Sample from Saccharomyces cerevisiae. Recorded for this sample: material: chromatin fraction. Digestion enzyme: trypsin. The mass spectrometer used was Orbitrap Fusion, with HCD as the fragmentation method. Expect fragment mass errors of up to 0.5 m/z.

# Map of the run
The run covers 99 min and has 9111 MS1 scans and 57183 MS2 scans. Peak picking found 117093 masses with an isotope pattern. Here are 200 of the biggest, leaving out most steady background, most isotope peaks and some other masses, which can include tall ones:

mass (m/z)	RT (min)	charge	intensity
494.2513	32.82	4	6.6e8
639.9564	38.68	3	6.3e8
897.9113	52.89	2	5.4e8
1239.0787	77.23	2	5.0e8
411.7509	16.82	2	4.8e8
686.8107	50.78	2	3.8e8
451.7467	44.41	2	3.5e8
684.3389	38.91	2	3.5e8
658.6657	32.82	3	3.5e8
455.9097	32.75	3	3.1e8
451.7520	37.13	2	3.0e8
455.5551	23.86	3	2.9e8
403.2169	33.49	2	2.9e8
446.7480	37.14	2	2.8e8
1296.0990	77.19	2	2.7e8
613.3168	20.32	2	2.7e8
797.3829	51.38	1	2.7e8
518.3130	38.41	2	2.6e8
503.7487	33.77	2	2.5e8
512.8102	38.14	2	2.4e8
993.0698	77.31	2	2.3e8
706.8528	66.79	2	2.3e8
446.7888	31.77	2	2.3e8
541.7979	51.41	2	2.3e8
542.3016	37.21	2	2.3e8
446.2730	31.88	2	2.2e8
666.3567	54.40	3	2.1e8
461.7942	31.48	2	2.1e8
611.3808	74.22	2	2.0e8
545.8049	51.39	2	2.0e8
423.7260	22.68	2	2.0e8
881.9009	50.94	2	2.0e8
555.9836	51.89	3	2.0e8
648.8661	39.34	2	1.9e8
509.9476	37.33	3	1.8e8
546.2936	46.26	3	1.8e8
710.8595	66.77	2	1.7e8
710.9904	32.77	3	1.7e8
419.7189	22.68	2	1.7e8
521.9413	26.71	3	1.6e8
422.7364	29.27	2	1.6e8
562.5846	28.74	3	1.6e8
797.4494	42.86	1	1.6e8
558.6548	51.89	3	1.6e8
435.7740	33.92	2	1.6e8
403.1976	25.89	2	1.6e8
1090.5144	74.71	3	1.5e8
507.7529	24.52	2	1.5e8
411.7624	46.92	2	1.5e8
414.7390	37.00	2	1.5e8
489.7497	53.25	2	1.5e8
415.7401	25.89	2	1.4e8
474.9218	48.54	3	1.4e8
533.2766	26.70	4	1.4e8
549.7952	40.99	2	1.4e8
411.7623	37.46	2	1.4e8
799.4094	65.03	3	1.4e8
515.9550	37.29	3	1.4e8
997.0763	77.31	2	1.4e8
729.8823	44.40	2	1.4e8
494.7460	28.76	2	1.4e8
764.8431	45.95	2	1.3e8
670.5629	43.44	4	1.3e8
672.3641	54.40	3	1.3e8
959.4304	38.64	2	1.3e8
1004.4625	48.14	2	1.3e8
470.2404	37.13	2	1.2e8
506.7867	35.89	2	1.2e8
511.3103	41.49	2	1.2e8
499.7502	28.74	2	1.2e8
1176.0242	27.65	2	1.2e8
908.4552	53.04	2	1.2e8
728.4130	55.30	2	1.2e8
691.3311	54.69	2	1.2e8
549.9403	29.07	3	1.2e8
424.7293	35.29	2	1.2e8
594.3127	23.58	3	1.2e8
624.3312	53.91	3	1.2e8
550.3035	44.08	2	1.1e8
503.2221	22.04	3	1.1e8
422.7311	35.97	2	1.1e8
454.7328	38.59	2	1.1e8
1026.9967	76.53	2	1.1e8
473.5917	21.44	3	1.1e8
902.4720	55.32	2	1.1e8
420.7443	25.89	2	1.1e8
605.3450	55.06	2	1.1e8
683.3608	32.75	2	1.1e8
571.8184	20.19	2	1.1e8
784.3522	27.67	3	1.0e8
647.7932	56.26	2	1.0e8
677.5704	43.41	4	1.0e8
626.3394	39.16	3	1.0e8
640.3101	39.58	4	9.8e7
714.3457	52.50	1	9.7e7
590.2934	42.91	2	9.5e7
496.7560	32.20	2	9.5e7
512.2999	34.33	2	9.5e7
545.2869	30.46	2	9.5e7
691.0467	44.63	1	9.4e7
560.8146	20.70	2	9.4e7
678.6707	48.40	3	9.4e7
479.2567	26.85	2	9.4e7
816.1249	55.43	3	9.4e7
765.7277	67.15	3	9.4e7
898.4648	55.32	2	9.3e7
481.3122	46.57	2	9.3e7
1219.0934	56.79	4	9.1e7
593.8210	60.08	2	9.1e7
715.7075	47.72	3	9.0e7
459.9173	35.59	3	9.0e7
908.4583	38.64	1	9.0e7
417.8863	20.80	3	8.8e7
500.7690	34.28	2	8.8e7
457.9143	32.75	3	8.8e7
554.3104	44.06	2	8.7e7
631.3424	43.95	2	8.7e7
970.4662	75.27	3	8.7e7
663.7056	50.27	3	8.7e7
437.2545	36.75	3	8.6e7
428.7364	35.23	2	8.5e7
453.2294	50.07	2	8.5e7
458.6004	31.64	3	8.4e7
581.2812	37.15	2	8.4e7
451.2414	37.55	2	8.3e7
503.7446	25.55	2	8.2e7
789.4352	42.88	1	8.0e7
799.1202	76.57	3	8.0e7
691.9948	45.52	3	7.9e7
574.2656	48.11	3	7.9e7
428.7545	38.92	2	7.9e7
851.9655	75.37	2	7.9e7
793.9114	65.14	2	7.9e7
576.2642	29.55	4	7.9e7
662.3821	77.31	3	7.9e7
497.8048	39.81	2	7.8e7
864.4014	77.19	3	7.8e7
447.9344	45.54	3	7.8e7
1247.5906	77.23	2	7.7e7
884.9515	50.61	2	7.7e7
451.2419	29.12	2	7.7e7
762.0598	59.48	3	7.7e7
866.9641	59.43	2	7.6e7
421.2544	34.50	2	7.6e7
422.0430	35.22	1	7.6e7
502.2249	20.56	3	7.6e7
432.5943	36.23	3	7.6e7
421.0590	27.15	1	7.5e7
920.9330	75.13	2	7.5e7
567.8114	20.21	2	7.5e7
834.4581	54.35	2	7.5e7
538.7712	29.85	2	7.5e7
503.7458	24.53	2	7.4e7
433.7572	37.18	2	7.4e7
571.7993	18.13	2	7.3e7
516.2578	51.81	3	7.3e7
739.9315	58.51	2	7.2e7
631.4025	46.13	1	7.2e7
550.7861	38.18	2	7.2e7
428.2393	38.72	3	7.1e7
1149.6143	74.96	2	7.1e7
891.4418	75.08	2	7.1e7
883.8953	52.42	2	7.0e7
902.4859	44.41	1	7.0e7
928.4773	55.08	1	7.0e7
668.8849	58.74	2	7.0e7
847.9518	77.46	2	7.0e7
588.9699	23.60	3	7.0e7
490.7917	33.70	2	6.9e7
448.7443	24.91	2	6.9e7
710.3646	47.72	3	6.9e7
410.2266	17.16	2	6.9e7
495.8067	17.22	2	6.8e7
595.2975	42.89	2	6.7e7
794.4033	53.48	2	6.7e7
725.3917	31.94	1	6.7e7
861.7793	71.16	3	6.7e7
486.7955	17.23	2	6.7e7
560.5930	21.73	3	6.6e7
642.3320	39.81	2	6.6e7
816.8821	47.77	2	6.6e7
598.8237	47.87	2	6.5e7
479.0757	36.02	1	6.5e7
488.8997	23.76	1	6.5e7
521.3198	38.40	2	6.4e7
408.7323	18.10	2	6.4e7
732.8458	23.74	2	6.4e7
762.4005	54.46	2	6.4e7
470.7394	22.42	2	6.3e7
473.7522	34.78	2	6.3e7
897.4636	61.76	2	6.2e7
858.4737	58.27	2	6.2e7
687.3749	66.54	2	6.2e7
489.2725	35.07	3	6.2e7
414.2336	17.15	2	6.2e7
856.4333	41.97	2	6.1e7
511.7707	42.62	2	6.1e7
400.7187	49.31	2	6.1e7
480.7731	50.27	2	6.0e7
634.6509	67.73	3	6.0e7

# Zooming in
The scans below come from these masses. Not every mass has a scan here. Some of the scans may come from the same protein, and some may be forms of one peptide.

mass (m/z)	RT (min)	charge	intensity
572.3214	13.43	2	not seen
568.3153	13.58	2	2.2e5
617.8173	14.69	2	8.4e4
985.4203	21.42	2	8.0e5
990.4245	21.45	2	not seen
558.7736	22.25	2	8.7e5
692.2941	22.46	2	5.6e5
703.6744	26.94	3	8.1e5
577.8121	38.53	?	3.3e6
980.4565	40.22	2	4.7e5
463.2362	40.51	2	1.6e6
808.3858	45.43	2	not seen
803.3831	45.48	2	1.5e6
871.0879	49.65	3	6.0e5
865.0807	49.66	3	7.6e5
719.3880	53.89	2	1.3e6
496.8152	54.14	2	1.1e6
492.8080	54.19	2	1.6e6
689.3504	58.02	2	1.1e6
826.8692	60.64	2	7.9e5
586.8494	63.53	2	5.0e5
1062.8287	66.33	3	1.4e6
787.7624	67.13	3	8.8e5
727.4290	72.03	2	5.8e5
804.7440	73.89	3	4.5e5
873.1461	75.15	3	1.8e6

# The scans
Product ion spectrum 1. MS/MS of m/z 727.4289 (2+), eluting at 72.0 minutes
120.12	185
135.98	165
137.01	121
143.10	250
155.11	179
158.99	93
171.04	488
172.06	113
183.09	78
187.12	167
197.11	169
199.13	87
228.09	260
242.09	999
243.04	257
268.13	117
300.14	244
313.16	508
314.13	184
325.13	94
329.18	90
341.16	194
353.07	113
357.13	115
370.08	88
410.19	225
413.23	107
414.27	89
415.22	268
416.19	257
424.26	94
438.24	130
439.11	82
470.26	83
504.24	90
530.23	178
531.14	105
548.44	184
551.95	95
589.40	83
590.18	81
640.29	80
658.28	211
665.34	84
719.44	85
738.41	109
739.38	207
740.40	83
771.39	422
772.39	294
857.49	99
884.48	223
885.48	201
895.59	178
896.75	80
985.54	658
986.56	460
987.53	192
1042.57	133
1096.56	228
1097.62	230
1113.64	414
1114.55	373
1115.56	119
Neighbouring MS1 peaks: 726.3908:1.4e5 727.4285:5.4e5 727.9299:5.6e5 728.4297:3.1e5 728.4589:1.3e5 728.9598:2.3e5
Sequence: LGAVQTILQDFIK(+8) (confidence 99%)
Source protein: GTPase-activating protein BEM2/IPL2 (BEM2, P39960)
Peak assignments: [(242.09, "b3"), (985.54, "y8"), (313.16, "a4"), (171.04, "b2"), (986.56, "y8 M+1"), (771.39, "y6"), (1113.64, "y9"), (415.22, "y3"), (143.10, "a2"), (1096.56, "y9-NH3"), (884.48, "y7"), (658.28, "y5"), (341.16, "b4"), (120.12, "immonium F"), (155.11, "y1"), (530.23, "y4"), (268.13, "y2"), (665.34, "b7-H2O"), (640.29, "y5-H2O")]

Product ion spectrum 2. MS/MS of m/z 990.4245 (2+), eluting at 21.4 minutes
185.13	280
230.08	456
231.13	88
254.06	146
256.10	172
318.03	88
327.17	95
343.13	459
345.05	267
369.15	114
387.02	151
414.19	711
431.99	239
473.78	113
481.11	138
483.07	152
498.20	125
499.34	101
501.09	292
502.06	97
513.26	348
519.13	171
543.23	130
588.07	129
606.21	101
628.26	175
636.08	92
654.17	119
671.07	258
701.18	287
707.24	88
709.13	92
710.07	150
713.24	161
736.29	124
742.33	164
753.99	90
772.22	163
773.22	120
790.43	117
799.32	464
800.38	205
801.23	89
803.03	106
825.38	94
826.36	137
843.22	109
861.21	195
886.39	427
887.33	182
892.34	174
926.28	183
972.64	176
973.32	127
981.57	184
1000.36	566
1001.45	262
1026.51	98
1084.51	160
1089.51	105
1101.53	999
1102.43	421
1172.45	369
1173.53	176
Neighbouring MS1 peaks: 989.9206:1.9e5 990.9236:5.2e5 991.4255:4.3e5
Sequence: NDDSSSTTATNSGNDVASAR(+10) (confidence 99%)
Source protein: GTPase-activating protein BEM2/IPL2 (BEM2, P39960)
Peak assignments: [(1101.53, "y11"), (414.19, "y4"), (1000.36, "y10"), (799.32, "y8"), (343.13, "y3"), (230.08, "b2"), (886.39, "y9"), (1102.43, "y11 M+1"), (1172.45, "y12"), (513.26, "y5"), (501.09, "b5-H2O"), (185.13, "y1"), (345.05, "b3"), (1001.45, "y10 M+1"), (431.99, "b4"), (800.38, "y8 M+1"), (861.21, "b9-H2O"), (981.57, "precursor-H2O++"), (887.33, "y9 M+1"), (1173.53, "y12 M+1"), (628.26, "y6"), (256.10, "y2"), (519.13, "b5"), (742.33, "y7"), (588.07, "b6-H2O"), (606.21, "b6"), (707.24, "b7")]

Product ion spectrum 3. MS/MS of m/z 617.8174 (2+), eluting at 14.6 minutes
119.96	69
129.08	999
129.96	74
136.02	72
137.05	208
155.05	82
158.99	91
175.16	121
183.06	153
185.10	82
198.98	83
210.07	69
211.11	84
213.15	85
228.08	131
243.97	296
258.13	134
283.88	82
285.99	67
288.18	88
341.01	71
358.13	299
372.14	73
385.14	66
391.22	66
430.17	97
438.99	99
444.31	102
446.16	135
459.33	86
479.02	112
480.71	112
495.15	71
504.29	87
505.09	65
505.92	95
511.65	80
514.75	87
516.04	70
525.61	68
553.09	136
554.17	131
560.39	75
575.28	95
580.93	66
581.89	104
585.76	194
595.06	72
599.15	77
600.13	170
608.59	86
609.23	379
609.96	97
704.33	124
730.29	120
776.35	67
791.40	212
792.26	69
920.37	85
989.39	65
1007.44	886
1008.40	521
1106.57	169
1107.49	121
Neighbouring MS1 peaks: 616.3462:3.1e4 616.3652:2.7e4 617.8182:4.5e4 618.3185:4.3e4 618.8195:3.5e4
Sequence: KVSESEAISER (confidence 99%)
Source protein: GTPase-activating protein BEM2/IPL2 (BEM2, P39960)
Peak assignments: [(1007.44, "y9"), (1008.40, "y9 M+1"), (609.23, "precursor-H2O++"), (791.40, "y7"), (1106.57, "y10"), (228.08, "b2"), (704.33, "y6"), (1107.49, "y10 M+1"), (175.16, "y1"), (444.31, "b4"), (575.28, "y5"), (288.18, "y5++"), (504.29, "y4"), (920.37, "y8"), (211.11, "b2-NH3"), (210.07, "b2-H2O"), (792.26, "y7 M+1"), (391.22, "y3"), (989.39, "y9-H2O")]

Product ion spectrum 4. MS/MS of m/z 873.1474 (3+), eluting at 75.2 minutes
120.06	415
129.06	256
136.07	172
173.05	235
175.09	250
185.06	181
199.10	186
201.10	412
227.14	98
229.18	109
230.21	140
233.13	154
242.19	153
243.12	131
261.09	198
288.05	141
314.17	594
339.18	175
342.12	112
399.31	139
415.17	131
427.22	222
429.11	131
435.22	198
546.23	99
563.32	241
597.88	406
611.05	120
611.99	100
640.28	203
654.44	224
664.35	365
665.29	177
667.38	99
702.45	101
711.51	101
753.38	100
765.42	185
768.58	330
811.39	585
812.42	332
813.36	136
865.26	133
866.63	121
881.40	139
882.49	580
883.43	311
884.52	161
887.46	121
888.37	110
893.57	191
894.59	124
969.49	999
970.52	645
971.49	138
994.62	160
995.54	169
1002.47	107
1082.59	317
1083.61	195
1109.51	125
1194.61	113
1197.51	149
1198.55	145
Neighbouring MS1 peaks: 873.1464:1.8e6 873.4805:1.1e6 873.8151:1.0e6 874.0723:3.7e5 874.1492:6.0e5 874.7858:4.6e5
Sequence: AELIKPIQN(deam)GEIIDISAFTQFLR (confidence 90%)
Source protein: Actin-like protein ARP9 (ARP9, Q05123)
Peak assignments: [(969.49, "y8"), (970.52, "y8 M+1"), (314.17, "b3"), (811.39, "y6"), (882.49, "y7"), (120.06, "immonium F"), (201.10, "b2"), (597.88, "b11++"), (664.35, "y5"), (812.42, "y6 M+1"), (768.58, "b14++"), (1082.59, "y9"), (883.43, "y7 M+1"), (175.09, "y1"), (563.32, "y4"), (173.05, "a2"), (654.44, "b12++"), (427.22, "b4"), (435.22, "y3"), (1083.61, "y9 M+1"), (893.57, "b8"), (765.42, "b7"), (665.29, "y5 M+1"), (1197.51, "y10"), (288.05, "y2"), (894.59, "b8 M+1"), (1194.61, "b11")]

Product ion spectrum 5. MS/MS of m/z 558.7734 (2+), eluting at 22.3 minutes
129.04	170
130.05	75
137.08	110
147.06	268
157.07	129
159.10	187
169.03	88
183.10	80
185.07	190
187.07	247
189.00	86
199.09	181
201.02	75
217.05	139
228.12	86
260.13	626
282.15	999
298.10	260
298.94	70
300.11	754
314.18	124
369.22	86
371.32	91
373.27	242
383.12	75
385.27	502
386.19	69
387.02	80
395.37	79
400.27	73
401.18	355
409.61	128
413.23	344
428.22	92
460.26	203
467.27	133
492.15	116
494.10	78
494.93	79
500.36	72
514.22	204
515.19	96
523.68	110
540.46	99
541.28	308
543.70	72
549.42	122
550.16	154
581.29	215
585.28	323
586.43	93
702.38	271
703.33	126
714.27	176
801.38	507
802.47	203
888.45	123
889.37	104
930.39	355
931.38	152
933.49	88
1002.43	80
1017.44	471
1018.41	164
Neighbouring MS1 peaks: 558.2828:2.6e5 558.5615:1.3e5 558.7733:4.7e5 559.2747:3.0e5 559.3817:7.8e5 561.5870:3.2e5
Sequence: VSESEAISER(+10) (confidence 99%)
Source protein: GTPase-activating protein BEM2/IPL2 (BEM2, P39960)
Peak assignments: [(801.38, "y7"), (1017.44, "y9"), (930.39, "y8"), (401.18, "y3"), (585.28, "y5"), (298.10, "b3-H2O"), (187.07, "b2"), (514.22, "y4"), (802.47, "y7 M+1"), (185.07, "y1"), (159.10, "a2"), (714.27, "y6"), (1018.41, "y9 M+1"), (931.38, "y8 M+1"), (314.18, "y2"), (586.43, "y5 M+1"), (169.03, "b2-H2O"), (383.12, "y3-H2O"), (500.36, "y9-H2O++")]

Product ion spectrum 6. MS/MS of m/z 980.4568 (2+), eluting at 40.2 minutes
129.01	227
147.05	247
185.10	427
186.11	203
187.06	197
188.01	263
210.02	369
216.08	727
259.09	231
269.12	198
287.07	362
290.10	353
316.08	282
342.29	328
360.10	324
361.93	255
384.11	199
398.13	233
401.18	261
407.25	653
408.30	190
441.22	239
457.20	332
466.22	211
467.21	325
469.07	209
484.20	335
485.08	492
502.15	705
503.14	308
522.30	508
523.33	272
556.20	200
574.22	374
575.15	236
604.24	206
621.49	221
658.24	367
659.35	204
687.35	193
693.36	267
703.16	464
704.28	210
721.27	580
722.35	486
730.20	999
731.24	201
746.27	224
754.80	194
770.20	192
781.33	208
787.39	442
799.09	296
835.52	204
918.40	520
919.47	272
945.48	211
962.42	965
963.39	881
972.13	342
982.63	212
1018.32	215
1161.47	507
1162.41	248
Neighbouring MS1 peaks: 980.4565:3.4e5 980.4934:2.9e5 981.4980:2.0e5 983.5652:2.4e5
Sequence: NTGQTPSLGSVMESNNSAR(+10) (confidence 99%)
Source protein: GTPase-activating protein BEM2/IPL2 (BEM2, P39960)
Peak assignments: [(216.08, "b2"), (502.15, "b5"), (918.40, "y8"), (1161.47, "y11"), (485.08, "b5-NH3"), (787.39, "y7"), (185.10, "y1"), (658.24, "y6"), (484.20, "b5-H2O"), (457.20, "y4"), (503.14, "b5 M+1"), (919.47, "y8 M+1"), (188.01, "a2"), (401.18, "b4"), (1162.41, "y11 M+1"), (781.33, "b8-H2O"), (835.52, "y16-H2O++"), (659.35, "y6 M+1"), (384.11, "b4-NH3"), (770.20, "y7-NH3")]

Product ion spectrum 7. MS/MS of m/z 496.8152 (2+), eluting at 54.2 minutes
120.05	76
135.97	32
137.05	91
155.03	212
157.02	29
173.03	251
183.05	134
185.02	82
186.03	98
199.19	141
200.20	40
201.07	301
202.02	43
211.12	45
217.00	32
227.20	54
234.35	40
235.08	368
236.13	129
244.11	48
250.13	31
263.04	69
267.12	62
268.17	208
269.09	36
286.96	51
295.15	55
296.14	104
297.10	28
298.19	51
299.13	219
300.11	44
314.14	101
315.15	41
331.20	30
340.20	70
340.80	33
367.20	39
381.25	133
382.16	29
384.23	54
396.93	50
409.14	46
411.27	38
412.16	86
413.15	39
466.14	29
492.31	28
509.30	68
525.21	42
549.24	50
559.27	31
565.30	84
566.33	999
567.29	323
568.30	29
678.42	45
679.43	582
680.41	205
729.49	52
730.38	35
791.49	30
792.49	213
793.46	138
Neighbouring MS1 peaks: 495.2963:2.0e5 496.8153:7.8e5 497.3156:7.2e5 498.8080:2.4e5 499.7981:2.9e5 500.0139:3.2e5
Sequence: EALLGQLLK(+8) (confidence 99%)
Source protein: Actin-like protein ARP9 (ARP9, Q05123)
Peak assignments: [(566.33, "y5"), (679.43, "y6"), (567.29, "y5 M+1"), (201.07, "b2"), (173.03, "a2"), (792.49, "y7"), (155.03, "y1"), (268.17, "y2"), (680.41, "y6 M+1"), (793.46, "y7 M+1"), (183.05, "b2-H2O"), (381.25, "y3"), (296.14, "b3-H2O"), (314.14, "b3"), (137.05, "y1-H2O"), (340.20, "y6++"), (509.30, "y4"), (409.14, "b4-H2O"), (250.13, "y2-H2O"), (382.16, "y3 M+1"), (466.14, "b5-H2O"), (492.31, "y4-NH3")]

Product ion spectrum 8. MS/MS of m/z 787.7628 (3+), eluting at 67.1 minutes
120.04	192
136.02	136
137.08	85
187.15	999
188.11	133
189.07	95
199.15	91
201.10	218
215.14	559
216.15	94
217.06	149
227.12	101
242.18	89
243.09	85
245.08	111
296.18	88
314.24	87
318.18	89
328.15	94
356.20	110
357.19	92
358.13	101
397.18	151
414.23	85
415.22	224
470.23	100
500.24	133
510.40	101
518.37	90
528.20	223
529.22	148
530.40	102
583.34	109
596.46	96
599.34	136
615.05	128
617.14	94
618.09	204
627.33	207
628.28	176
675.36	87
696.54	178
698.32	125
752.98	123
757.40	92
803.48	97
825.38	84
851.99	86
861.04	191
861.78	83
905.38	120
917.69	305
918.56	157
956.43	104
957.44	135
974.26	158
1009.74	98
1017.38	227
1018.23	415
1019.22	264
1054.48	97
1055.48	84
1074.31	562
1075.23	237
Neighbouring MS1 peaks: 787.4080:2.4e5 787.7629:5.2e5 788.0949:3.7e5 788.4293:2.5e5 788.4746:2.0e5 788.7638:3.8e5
Sequence: TIISLLDTISLHNDEISNNLK(+8) (confidence 99%)
Source protein: GTPase-activating protein BEM2/IPL2 (BEM2, P39960)
Peak assignments: [(187.15, "a2"), (1074.31, "y19++"), (215.14, "b2"), (917.69, "y16++"), (1017.38, "y18++"), (415.22, "b4"), (861.04, "y15++"), (696.54, "y6 or y12++"), (974.26, "y17++"), (397.18, "b4-H2O"), (752.98, "y13++"), (583.34, "y5"), (510.40, "b5-H2O"), (803.48, "y14++"), (1054.48, "y9"), (596.46, "y10++"), (328.15, "b3"), (825.38, "y7")]

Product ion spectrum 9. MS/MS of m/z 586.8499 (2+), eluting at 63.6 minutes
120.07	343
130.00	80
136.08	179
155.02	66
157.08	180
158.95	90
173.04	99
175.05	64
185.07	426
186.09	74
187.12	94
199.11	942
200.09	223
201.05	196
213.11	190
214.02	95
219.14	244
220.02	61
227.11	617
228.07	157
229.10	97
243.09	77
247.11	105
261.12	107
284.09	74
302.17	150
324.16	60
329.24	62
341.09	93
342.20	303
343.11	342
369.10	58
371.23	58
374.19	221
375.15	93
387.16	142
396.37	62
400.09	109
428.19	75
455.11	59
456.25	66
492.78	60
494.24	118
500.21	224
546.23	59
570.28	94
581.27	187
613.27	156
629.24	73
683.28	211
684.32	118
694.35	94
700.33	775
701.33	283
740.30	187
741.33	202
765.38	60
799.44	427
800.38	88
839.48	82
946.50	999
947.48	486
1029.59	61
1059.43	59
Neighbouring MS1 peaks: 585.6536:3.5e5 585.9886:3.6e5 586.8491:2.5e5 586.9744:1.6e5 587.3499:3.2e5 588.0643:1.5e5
Sequence: LIFVSILSDR(+10) (confidence 99%)
Source protein: Actin-like protein ARP9 (ARP9, Q05123)
Peak assignments: [(946.50, "y8"), (199.11, "a2"), (700.33, "y6"), (227.11, "b2"), (947.48, "y8 M+1"), (799.44, "y7"), (185.07, "y1"), (120.07, "immonium F"), (701.33, "y6 M+1"), (500.21, "y4"), (374.19, "b3"), (683.28, "y6-NH3"), (613.27, "y5"), (387.16, "y3"), (684.32, "y6-NH3 M+1"), (400.09, "y7++"), (800.38, "y7 M+1"), (456.25, "b4-NH3"), (1059.43, "y9"), (455.11, "b4-H2O"), (369.10, "y3-H2O")]

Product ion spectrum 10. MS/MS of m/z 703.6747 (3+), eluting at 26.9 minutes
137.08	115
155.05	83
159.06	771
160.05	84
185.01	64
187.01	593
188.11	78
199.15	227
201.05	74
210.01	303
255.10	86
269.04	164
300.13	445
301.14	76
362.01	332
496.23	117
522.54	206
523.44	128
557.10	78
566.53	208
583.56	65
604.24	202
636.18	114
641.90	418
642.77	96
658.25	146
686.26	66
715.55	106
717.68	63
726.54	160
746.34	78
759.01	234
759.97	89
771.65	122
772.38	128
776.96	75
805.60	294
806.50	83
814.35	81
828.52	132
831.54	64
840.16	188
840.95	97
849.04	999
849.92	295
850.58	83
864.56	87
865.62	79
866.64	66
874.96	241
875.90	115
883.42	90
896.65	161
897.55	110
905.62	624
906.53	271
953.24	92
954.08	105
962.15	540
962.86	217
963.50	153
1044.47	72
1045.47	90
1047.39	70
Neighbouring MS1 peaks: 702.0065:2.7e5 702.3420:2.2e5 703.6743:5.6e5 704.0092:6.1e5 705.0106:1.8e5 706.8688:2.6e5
Sequence: SVIISGTHSDNDHSYNINK(+8) (confidence 99%)
Source protein: GTPase-activating protein BEM2/IPL2 (BEM2, P39960)
Peak assignments: [(849.04, "y15++"), (159.06, "a2"), (905.62, "y16++"), (187.01, "b2"), (962.15, "y17++"), (300.13, "b3"), (641.90, "y17+++"), (805.60, "y14++"), (269.04, "y2"), (726.54, "y12++"), (658.25, "b7"), (496.23, "y4"), (137.08, "y1-H2O"), (883.42, "y7"), (864.56, "b16++"), (155.05, "y1"), (746.34, "y6"), (776.96, "y13++")]

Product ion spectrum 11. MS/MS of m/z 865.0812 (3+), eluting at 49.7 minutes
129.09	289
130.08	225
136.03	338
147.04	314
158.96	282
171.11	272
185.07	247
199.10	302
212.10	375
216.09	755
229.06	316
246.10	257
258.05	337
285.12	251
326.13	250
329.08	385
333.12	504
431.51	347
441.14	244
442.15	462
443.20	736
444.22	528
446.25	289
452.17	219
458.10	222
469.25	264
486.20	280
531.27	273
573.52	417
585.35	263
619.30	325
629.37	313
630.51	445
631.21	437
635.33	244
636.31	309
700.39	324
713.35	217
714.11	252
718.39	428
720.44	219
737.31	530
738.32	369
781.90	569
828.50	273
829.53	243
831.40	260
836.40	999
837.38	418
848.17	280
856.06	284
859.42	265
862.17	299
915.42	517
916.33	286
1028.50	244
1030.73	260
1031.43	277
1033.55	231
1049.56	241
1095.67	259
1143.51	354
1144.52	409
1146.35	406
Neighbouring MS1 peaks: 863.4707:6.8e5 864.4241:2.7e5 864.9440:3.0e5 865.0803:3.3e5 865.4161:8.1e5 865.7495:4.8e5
Sequence: TNSTENVRDNDSPNNVVYQLWK (confidence 99%)
Source protein: GTPase-activating protein BEM2/IPL2 (BEM2, P39960)
Peak assignments: [(836.40, "y6"), (216.09, "b2"), (737.31, "y5"), (333.12, "y2"), (837.38, "y6 M+1"), (1146.35, "y19++"), (136.03, "immonium Y"), (147.04, "y1"), (129.09, "y1-H2O"), (446.25, "y3"), (158.96, "immonium W"), (1031.43, "y17++ or y8-H2O"), (859.42, "precursor-H2O+++"), (831.40, "y21+++"), (1095.67, "y18++"), (285.12, "b3-H2O"), (1049.56, "y8")]

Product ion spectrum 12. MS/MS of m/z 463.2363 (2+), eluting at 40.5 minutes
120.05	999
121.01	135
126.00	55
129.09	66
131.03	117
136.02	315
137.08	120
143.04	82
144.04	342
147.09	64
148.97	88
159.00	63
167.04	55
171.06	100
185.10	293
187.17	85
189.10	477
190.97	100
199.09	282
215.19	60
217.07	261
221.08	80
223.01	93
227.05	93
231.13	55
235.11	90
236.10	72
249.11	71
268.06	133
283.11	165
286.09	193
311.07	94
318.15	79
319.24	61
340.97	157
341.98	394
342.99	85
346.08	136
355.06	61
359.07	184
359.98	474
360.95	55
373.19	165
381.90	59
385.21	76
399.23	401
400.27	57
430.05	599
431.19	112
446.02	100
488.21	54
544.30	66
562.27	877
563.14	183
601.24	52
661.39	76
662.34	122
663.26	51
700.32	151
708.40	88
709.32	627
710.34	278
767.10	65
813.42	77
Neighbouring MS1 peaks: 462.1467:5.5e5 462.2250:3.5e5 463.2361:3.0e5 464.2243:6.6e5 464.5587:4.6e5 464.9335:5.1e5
Sequence: DTFYITR(+10) (confidence 99%)
Source protein: Actin-like protein ARP9 (ARP9, Q05123)
Peak assignments: [(120.05, "immonium F"), (562.27, "y4"), (709.32, "y5"), (189.10, "a2"), (399.23, "y3"), (136.02, "immonium Y"), (185.10, "y1"), (199.09, "b2-H2O"), (710.34, "y5 M+1"), (217.07, "b2"), (286.09, "y2"), (563.14, "y4 M+1"), (346.08, "b3-H2O"), (544.30, "y4-H2O"), (400.27, "y3 M+1"), (167.04, "y1-H2O")]

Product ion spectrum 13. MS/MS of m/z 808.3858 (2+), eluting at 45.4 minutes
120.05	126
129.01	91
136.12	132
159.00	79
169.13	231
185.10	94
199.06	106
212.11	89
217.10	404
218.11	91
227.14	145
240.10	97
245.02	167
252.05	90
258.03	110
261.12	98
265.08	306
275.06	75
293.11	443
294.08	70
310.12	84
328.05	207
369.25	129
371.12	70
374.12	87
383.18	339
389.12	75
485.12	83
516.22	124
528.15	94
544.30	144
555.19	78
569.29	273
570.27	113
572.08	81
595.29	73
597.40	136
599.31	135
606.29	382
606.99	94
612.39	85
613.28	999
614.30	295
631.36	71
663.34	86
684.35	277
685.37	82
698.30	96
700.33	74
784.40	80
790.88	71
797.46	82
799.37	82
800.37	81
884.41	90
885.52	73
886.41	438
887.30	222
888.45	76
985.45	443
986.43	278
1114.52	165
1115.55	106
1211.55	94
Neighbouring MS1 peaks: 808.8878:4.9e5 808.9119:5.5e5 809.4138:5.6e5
Sequence: IMEQEVSTEWPTR(+10) (confidence 99%)
Source protein: GTPase-activating protein BEM2/IPL2 (BEM2, P39960)
Peak assignments: [(613.28, "b5-H2O"), (985.45, "y8"), (886.41, "y7"), (217.10, "a2"), (383.18, "y3"), (986.43, "y8 M+1"), (569.29, "y4"), (887.30, "y7 M+1"), (245.02, "b2"), (1114.52, "y9"), (227.14, "b2-H2O"), (570.27, "y4 M+1"), (1115.55, "y9 M+1"), (698.30, "y5"), (185.10, "y1"), (374.12, "b3"), (485.12, "b4-NH3"), (159.00, "immonium W"), (631.36, "b5")]

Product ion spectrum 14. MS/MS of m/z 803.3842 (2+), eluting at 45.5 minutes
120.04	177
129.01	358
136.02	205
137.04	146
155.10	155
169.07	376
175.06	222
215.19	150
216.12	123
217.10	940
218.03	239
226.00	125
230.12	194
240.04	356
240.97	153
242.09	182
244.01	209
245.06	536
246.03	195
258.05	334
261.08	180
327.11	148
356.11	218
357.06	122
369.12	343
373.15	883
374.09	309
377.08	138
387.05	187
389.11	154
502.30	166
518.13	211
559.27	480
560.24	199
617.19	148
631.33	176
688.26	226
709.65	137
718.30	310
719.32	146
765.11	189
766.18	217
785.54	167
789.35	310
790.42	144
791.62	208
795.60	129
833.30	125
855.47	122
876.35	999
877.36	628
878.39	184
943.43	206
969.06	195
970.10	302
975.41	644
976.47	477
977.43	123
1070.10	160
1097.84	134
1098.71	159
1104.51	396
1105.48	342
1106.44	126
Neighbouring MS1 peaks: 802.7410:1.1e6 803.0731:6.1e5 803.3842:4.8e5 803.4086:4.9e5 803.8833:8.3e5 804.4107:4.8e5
Relative to scan 13, this peptide measures about 10.00 Da lighter. The peaks in common include that scan's b2 and b5. Shifted by that mass: scan 13's y1 to 175.06, y3 to 373.15, y4 to 559.27, y5 to 688.26, y7 to 876.35.
Sequence: IMEQEVSTEWPTR (confidence 99%)
Source protein: GTPase-activating protein BEM2/IPL2 (BEM2, P39960)
Peak assignments: [(876.35, "y7"), (217.10, "a2"), (373.15, "y3"), (975.41, "y8"), (877.36, "y7 M+1"), (245.06, "b2"), (559.27, "y4"), (976.47, "y8 M+1"), (1104.51, "y9"), (1105.48, "y9 M+1"), (258.05, "y2-H2O"), (789.35, "y6"), (688.26, "y5"), (175.06, "y1"), (356.11, "b3-H2O or y3-NH3"), (560.24, "y4 M+1"), (631.33, "b5"), (502.30, "b4"), (790.42, "y6 M+1")]

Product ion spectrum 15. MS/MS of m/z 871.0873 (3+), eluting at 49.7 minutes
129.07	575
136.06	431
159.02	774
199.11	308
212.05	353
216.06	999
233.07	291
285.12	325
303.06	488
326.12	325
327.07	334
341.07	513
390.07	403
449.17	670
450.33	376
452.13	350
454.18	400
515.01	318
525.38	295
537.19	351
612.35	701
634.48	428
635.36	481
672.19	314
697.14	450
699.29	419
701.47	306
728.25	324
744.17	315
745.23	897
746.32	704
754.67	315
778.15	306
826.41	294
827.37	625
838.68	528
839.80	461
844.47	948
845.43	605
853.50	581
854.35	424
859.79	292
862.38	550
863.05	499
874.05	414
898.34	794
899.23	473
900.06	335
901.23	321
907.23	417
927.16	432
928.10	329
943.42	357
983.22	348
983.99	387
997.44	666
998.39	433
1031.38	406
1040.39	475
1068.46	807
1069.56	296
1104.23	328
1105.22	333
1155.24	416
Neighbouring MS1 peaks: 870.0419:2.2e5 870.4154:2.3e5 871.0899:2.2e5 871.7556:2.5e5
Sequence: TNSTENVR(+10)DNDSPNNVVYQLWK(+8) (confidence 99%)
Source protein: GTPase-activating protein BEM2/IPL2 (BEM2, P39960)
Peak assignments: [(216.06, "b2"), (844.47, "y6"), (745.23, "y5"), (159.02, "immonium W"), (845.43, "y6 M+1"), (341.07, "y2"), (303.06, "b3"), (136.06, "immonium Y"), (1155.24, "y19++"), (454.18, "y3"), (943.42, "y7"), (983.22, "y16++"), (285.12, "b3-H2O"), (672.19, "b12++"), (826.41, "y6-H2O or b15-NH3++")]

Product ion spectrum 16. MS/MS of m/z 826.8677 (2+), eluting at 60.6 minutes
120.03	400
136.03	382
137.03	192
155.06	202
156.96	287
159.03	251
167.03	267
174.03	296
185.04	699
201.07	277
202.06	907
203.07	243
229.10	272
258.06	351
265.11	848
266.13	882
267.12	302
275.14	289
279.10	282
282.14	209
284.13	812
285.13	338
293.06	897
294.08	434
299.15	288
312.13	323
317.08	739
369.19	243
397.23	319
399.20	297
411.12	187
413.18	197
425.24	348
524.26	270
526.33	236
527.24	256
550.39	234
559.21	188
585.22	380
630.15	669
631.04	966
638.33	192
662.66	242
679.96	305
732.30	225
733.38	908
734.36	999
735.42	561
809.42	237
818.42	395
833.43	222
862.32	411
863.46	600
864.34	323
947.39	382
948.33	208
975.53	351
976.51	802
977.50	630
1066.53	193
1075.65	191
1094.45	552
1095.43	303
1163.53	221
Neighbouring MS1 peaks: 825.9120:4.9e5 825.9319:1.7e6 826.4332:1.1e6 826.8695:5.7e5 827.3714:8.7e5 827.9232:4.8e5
Sequence: NSDLEFNTFWDEK(+8) (confidence 99%)
Source protein: Actin-like protein ARP9 (ARP9, Q05123)
Peak assignments: [(202.06, "b2"), (284.13, "y2"), (317.08, "b3"), (185.04, "b2-NH3"), (1094.45, "y8"), (120.03, "immonium F"), (947.39, "y7"), (585.22, "y4"), (1095.43, "y8 M+1"), (399.20, "y3"), (174.03, "a2"), (299.15, "b3-H2O"), (159.03, "immonium W"), (732.30, "y5"), (833.43, "y6"), (948.33, "y7 M+1"), (155.06, "y1"), (413.18, "b4-NH3"), (559.21, "b5")]

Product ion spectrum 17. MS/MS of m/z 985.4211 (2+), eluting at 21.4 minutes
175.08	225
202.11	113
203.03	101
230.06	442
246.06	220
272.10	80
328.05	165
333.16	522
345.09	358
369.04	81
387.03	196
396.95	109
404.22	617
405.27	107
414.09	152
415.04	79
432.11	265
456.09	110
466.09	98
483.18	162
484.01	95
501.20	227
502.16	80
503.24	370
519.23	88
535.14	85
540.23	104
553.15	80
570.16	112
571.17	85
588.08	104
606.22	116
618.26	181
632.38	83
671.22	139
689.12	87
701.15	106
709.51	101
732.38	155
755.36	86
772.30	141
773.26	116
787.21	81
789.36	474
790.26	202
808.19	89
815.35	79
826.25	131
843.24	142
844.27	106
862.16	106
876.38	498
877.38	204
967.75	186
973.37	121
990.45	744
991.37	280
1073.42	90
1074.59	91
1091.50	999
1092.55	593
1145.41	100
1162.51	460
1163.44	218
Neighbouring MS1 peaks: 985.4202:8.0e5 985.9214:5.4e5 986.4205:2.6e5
Relative to scan 2, this peptide measures about 10.01 Da lighter. The peaks in common include that scan's b2, b3, b4, b5 and b6. Moved by the same mass: scan 2's y1 to 175.08, y2 to 246.06, y3 to 333.16, y4 to 404.22, y5 to 503.24.
Sequence: NDDSSSTTATNSGNDVASAR (confidence 99%)
Source protein: GTPase-activating protein BEM2/IPL2 (BEM2, P39960)
Peak assignments: [(1091.50, "y11"), (990.45, "y10"), (404.22, "y4"), (1092.55, "y11 M+1"), (333.16, "y3"), (876.38, "y9"), (789.36, "y8"), (1162.51, "y12"), (230.06, "b2"), (503.24, "y5"), (345.09, "b3"), (991.37, "y10 M+1"), (432.11, "b4"), (501.20, "b5-H2O"), (175.08, "y1"), (246.06, "y2"), (877.38, "y9 M+1"), (618.26, "y6"), (328.05, "b3-NH3"), (732.38, "y7"), (414.09, "b4-H2O"), (772.30, "y8-NH3"), (973.37, "y10-NH3"), (606.22, "b6"), (202.11, "a2"), (405.27, "y4 M+1"), (588.08, "b6-H2O"), (808.19, "b8"), (519.23, "b5"), (689.12, "b7-H2O"), (632.38, "y13++")]

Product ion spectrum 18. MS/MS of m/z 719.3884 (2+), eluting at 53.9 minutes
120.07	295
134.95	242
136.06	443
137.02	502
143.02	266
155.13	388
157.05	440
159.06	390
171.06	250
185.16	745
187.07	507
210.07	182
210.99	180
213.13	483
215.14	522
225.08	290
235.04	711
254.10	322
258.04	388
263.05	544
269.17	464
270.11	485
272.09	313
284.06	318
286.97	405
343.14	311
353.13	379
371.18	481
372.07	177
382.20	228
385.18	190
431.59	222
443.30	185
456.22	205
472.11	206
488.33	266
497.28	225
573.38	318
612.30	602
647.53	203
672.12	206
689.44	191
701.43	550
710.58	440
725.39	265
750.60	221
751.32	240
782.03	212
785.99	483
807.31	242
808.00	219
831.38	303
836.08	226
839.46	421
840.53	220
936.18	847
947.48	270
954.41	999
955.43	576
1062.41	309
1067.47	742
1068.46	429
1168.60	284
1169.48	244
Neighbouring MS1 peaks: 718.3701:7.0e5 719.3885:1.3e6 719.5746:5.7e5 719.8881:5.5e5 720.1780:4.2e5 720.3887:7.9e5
Sequence: VGLTLDNIDDINK(+8) (confidence 99%)
Source protein: Actin-like protein ARP9 (ARP9, Q05123)
Peak assignments: [(954.41, "y8"), (1067.47, "y9"), (612.30, "y5"), (955.43, "y8 M+1"), (137.02, "y1-H2O"), (270.11, "b3"), (371.18, "b4"), (269.17, "y2"), (710.58, "precursor-H2O++"), (157.05, "b2"), (1068.46, "y9 M+1"), (839.46, "y7"), (155.13, "y1"), (353.13, "b4-H2O"), (1168.60, "y10"), (725.39, "y6"), (382.20, "y3"), (497.28, "y4"), (840.53, "y7 M+1"), (456.22, "a5")]

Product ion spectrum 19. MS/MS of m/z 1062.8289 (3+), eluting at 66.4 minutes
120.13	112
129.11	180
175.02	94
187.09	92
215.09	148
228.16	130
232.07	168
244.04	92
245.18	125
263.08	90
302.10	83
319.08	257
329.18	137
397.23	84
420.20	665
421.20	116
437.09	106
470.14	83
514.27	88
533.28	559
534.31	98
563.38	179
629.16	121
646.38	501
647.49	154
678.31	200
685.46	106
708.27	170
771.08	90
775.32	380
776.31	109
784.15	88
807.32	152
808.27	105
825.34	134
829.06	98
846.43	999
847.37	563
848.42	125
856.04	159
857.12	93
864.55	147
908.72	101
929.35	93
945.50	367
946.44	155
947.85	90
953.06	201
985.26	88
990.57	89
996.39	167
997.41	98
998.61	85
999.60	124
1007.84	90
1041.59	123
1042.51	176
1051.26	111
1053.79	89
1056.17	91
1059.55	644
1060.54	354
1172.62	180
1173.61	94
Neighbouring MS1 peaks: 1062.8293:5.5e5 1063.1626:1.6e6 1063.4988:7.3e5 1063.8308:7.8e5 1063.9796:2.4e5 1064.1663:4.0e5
Sequence: KLSSFDFGNENEDEDEGTLNVAEIITSGR (confidence 99%)
Source protein: Actin-like protein ARP9 (ARP9, Q05123)
Peak assignments: [(846.43, "y8"), (420.20, "y4"), (1059.55, "y10"), (847.37, "y8 M+1"), (533.28, "y5"), (646.38, "y6"), (775.32, "y7"), (945.50, "y9"), (1060.54, "y10 M+1"), (319.08, "y3"), (678.31, "b6"), (1172.62, "y11"), (563.38, "b5 or b10++"), (1042.51, "y10-NH3"), (232.07, "y2"), (996.39, "b9"), (946.44, "y9 M+1"), (647.49, "y6 M+1"), (807.32, "b7-H2O or b14++"), (215.09, "y2-NH3"), (864.55, "b15++"), (329.18, "b3"), (825.34, "b7"), (421.20, "y4 M+1"), (120.13, "immonium F"), (776.31, "y7 M+1"), (997.41, "b9 M+1"), (534.31, "y5 M+1"), (175.02, "y1"), (1173.61, "y11 M+1"), (929.35, "b16++"), (1007.84, "b18++"), (302.10, "y3-NH3")]

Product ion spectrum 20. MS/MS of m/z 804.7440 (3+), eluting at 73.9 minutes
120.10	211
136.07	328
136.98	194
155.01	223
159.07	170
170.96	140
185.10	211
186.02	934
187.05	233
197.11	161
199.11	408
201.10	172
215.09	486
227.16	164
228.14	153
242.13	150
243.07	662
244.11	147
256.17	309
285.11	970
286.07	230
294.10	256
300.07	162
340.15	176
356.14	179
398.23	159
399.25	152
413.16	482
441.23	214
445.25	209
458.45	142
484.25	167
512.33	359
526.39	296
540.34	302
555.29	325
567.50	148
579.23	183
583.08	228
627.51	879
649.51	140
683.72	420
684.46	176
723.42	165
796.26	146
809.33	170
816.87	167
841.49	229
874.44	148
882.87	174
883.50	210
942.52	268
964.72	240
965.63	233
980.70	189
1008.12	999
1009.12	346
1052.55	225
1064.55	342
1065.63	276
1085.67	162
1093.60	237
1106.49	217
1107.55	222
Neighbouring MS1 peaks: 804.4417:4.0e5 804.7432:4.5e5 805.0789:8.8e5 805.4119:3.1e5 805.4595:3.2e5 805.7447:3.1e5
Sequence: ANVISYFGDLLIHADDLPSDTK(+8) (confidence 99%)
Source protein: GTPase-activating protein BEM2/IPL2 (BEM2, P39960)
Peak assignments: [(1008.12, "y18++"), (285.11, "b3"), (186.02, "b2"), (1064.55, "y19++"), (136.07, "immonium Y"), (555.29, "y5"), (256.17, "y2"), (540.34, "y15+++"), (964.72, "y17++"), (1052.55, "a10"), (155.01, "y1"), (1106.49, "y10"), (441.23, "y4-NH3"), (120.10, "immonium F"), (882.87, "y16++"), (809.33, "y15++"), (723.42, "y13++"), (398.23, "b4"), (458.45, "y4")]

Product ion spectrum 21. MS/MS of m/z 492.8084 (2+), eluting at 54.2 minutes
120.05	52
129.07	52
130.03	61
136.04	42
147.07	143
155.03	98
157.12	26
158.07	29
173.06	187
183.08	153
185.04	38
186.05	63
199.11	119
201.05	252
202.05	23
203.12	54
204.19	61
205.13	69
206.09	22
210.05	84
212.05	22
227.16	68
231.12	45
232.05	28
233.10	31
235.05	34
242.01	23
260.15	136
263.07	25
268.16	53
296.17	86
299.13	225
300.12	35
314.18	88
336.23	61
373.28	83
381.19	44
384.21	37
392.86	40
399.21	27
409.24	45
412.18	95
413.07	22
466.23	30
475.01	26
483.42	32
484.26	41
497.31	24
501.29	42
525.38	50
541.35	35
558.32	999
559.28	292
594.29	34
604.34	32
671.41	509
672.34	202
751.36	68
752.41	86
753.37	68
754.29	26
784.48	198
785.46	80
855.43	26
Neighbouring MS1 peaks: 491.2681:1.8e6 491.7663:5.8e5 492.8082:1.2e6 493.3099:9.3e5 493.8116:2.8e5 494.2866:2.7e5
Relative to scan 7, this peptide measures about 8.01 Da lighter. Recurring here: that scan's b2 and b3. Moved by the same mass: scan 7's y1 to 147.07, y2 to 260.15, y3 to 373.28, y4 to 501.29, y5 to 558.32.
Sequence: EALLGQLLK (confidence 99%)
Source protein: Actin-like protein ARP9 (ARP9, Q05123)
Peak assignments: [(558.32, "y5"), (671.41, "y6"), (559.28, "y5 M+1"), (201.05, "b2"), (672.34, "y6 M+1"), (784.48, "y7"), (173.06, "a2"), (183.08, "b2-H2O"), (147.07, "y1"), (260.15, "y2"), (314.18, "b3"), (296.17, "b3-H2O"), (373.28, "y3"), (785.46, "y7 M+1"), (130.03, "y1-NH3"), (336.23, "y6++"), (129.07, "y1-H2O"), (409.24, "b4-H2O"), (501.29, "y4"), (541.35, "y5-NH3"), (594.29, "b6-H2O"), (466.23, "b5-H2O"), (399.21, "a4")]

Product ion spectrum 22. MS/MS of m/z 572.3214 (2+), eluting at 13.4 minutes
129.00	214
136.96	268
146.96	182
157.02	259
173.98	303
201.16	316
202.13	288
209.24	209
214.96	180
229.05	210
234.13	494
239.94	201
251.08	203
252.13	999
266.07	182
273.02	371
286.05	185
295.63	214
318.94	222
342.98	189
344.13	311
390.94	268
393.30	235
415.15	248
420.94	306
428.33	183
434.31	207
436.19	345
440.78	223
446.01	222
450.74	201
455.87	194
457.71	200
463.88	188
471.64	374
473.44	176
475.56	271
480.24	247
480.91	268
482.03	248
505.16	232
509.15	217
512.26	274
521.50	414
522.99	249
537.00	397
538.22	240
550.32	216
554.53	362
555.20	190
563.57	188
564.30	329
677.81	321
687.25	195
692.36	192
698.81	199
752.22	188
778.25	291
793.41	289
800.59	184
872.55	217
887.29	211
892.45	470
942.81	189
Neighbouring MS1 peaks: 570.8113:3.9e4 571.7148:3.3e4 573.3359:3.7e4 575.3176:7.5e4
Sequence: NSAALHQAVPK(+8) (confidence 98%)
Source protein: GTPase-activating protein BEM2/IPL2 (BEM2, P39960)
Peak assignments: [(252.13, "y2"), (234.13, "y2-H2O"), (892.45, "b9"), (471.64, "y9++"), (273.02, "b3"), (436.19, "y8++"), (564.30, "precursor-NH3++"), (344.13, "b4"), (173.98, "a2"), (793.41, "b8"), (550.32, "y5"), (687.25, "y6"), (563.57, "precursor-H2O++"), (800.59, "y7")]

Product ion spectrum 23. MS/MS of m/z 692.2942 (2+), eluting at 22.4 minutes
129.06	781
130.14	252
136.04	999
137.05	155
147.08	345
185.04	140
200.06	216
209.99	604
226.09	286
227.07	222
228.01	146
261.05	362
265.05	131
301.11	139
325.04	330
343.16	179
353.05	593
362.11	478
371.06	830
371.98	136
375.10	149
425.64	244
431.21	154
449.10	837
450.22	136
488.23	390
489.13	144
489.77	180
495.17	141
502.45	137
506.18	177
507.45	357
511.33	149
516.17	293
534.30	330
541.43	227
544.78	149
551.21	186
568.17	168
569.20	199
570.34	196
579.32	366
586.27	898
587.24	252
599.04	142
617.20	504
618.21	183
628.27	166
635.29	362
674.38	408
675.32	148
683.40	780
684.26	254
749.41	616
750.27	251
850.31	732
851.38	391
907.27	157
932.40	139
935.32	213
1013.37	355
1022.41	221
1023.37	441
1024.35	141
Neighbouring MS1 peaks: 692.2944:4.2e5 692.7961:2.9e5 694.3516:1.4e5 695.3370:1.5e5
Sequence: (pyro)-QDGSYTYHSTNK (confidence 99%)
Source protein: Actin-like protein ARP9 (ARP9, Q05123)
Peak assignments: [(136.04, "immonium Y"), (586.27, "y5"), (449.10, "y4"), (371.06, "b4"), (129.06, "y1-H2O"), (683.40, "precursor-H2O++"), (850.31, "y7"), (749.41, "y6"), (209.99, "b2-NH3"), (353.05, "b4-H2O"), (617.20, "b6-H2O"), (362.11, "y3"), (851.38, "y7 M+1"), (579.32, "y10++"), (635.29, "b6"), (261.05, "y2"), (507.45, "y8++"), (1013.37, "y8"), (147.08, "y1"), (516.17, "b5-H2O"), (587.24, "y5 M+1"), (750.27, "y6 M+1"), (425.64, "y7++"), (1022.41, "b9"), (935.32, "b8"), (569.20, "y5-NH3"), (618.21, "b6-H2O M+1"), (343.16, "a4"), (506.18, "a5"), (907.27, "a8"), (431.21, "y4-H2O"), (375.10, "y6++"), (450.22, "y4 M+1"), (371.98, "b4 M+1")]

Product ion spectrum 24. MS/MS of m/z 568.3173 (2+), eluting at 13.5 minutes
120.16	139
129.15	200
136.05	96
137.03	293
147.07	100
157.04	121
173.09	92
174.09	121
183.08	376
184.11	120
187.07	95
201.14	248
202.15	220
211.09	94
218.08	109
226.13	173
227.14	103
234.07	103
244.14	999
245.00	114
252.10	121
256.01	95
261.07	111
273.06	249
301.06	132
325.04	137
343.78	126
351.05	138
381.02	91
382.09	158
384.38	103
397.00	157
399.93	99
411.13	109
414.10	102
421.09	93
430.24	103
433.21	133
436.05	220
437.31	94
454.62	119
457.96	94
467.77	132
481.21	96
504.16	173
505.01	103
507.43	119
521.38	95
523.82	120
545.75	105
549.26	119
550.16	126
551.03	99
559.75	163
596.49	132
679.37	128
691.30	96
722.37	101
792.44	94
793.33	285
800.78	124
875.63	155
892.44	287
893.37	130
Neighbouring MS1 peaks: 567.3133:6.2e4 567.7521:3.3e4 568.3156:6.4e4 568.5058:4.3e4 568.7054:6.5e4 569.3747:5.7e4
Compared with scan 22, the neutral mass is about 8.01 Da lighter. The peaks in common include that scan's b3, b8 and b9. Shifted by that mass, divided by the ion's charge: that scan's y2 to 244.14, y6 to 679.37, y7 to 792.44, y9++ to 467.77.
Sequence: NSAALHQAVPK (confidence 99%)
Source protein: GTPase-activating protein BEM2/IPL2 (BEM2, P39960)
Peak assignments: [(244.14, "y2"), (892.44, "b9"), (793.33, "b8"), (273.06, "b3"), (226.13, "y2-H2O"), (467.77, "y9++"), (893.37, "b9 M+1"), (679.37, "y6"), (174.09, "a2"), (414.10, "y4"), (722.37, "b7"), (147.07, "y1"), (256.01, "b3-NH3"), (792.44, "y7")]

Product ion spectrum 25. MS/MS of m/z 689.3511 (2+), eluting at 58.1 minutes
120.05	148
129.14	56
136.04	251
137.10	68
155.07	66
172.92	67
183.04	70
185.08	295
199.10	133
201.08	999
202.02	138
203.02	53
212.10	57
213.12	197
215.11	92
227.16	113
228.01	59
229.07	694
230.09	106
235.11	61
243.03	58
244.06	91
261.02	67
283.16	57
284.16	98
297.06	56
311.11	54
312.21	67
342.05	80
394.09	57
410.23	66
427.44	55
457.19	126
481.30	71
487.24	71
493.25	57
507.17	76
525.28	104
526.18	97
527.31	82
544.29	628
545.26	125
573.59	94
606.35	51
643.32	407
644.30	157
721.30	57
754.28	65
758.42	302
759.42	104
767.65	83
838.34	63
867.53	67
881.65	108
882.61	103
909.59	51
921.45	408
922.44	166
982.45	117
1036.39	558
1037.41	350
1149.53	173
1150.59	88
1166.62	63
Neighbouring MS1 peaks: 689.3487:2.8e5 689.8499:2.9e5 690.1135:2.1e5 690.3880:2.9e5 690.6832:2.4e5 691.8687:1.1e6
Sequence: DIIDYDVPVYR(+10) (confidence 99%)
Source protein: Large ribosomal subunit protein mL38 (MRPL35, Q06678)
Peak assignments: [(201.08, "a2"), (229.07, "b2"), (544.29, "y4"), (1036.39, "y8"), (921.45, "y7"), (643.32, "y5"), (1037.41, "y8 M+1"), (758.42, "y6"), (185.08, "y1"), (136.04, "immonium Y"), (1149.53, "y9"), (922.44, "y7 M+1"), (644.30, "y5 M+1"), (457.19, "b4"), (545.26, "y4 M+1"), (759.42, "y6 M+1"), (1150.59, "y9 M+1"), (342.05, "b3"), (212.10, "b2-NH3")]

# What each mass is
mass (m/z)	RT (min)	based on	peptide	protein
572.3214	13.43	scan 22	NSAALHQAVPK(+8)	BEM2
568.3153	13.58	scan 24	NSAALHQAVPK	BEM2
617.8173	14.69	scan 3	KVSESEAISER	BEM2
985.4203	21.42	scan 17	NDDSSSTTATNSGNDVASAR	BEM2
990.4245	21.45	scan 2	NDDSSSTTATNSGNDVASAR(+10)	BEM2
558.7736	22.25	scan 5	VSESEAISER(+10)	BEM2
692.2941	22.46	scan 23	(pyro)-QDGSYTYHSTNK	ARP9
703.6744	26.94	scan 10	SVIISGTHSDNDHSYNINK(+8)	BEM2
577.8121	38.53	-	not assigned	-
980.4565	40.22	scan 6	NTGQTPSLGSVMESNNSAR(+10)	BEM2
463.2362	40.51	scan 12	DTFYITR(+10)	ARP9
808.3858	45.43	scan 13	IMEQEVSTEWPTR(+10)	BEM2
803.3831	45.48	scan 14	IMEQEVSTEWPTR	BEM2
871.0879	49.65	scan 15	TNSTENVR(+10)DNDSPNNVVYQLWK(+8)	BEM2
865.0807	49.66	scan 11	TNSTENVRDNDSPNNVVYQLWK	BEM2
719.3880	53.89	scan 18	VGLTLDNIDDINK(+8)	ARP9
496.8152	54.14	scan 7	EALLGQLLK(+8)	ARP9
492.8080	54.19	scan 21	EALLGQLLK	ARP9
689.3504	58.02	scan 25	DIIDYDVPVYR(+10)	MRPL35
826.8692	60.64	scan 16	NSDLEFNTFWDEK(+8)	ARP9
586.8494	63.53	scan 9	LIFVSILSDR(+10)	ARP9
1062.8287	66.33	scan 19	KLSSFDFGNENEDEDEGTLNVAEIITSGR	ARP9
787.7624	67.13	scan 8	TIISLLDTISLHNDEISNNLK(+8)	BEM2
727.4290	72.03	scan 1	LGAVQTILQDFIK(+8)	BEM2
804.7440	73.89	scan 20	ANVISYFGDLLIHADDLPSDTK(+8)	BEM2
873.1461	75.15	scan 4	AELIKPIQN(deam)GEIIDISAFTQFLR	ARP9

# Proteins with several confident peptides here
- Scans 1, 2, 3, 5, 6, 8, 10, 11, 13, 14, 15, 17, 20, 22 and 24: 11 peptides of GTPase-activating protein BEM2/IPL2 (BEM2, P39960). These scans cover residues 286-305, 529-549, 762-783, 815-836, 1270-1282, 1706-1716, 1753-1763, 1768-1805 and 2147-2159 of its 2167 residues.
- Scans 4, 7, 9, 12, 16, 18, 19, 21 and 23: 8 peptides of Actin-like protein ARP9 (ARP9, Q05123). These scans cover residues 47-58, 62-94, 228-256, 276-288, 313-325, 347-355 and 445-451 of its 467 residues.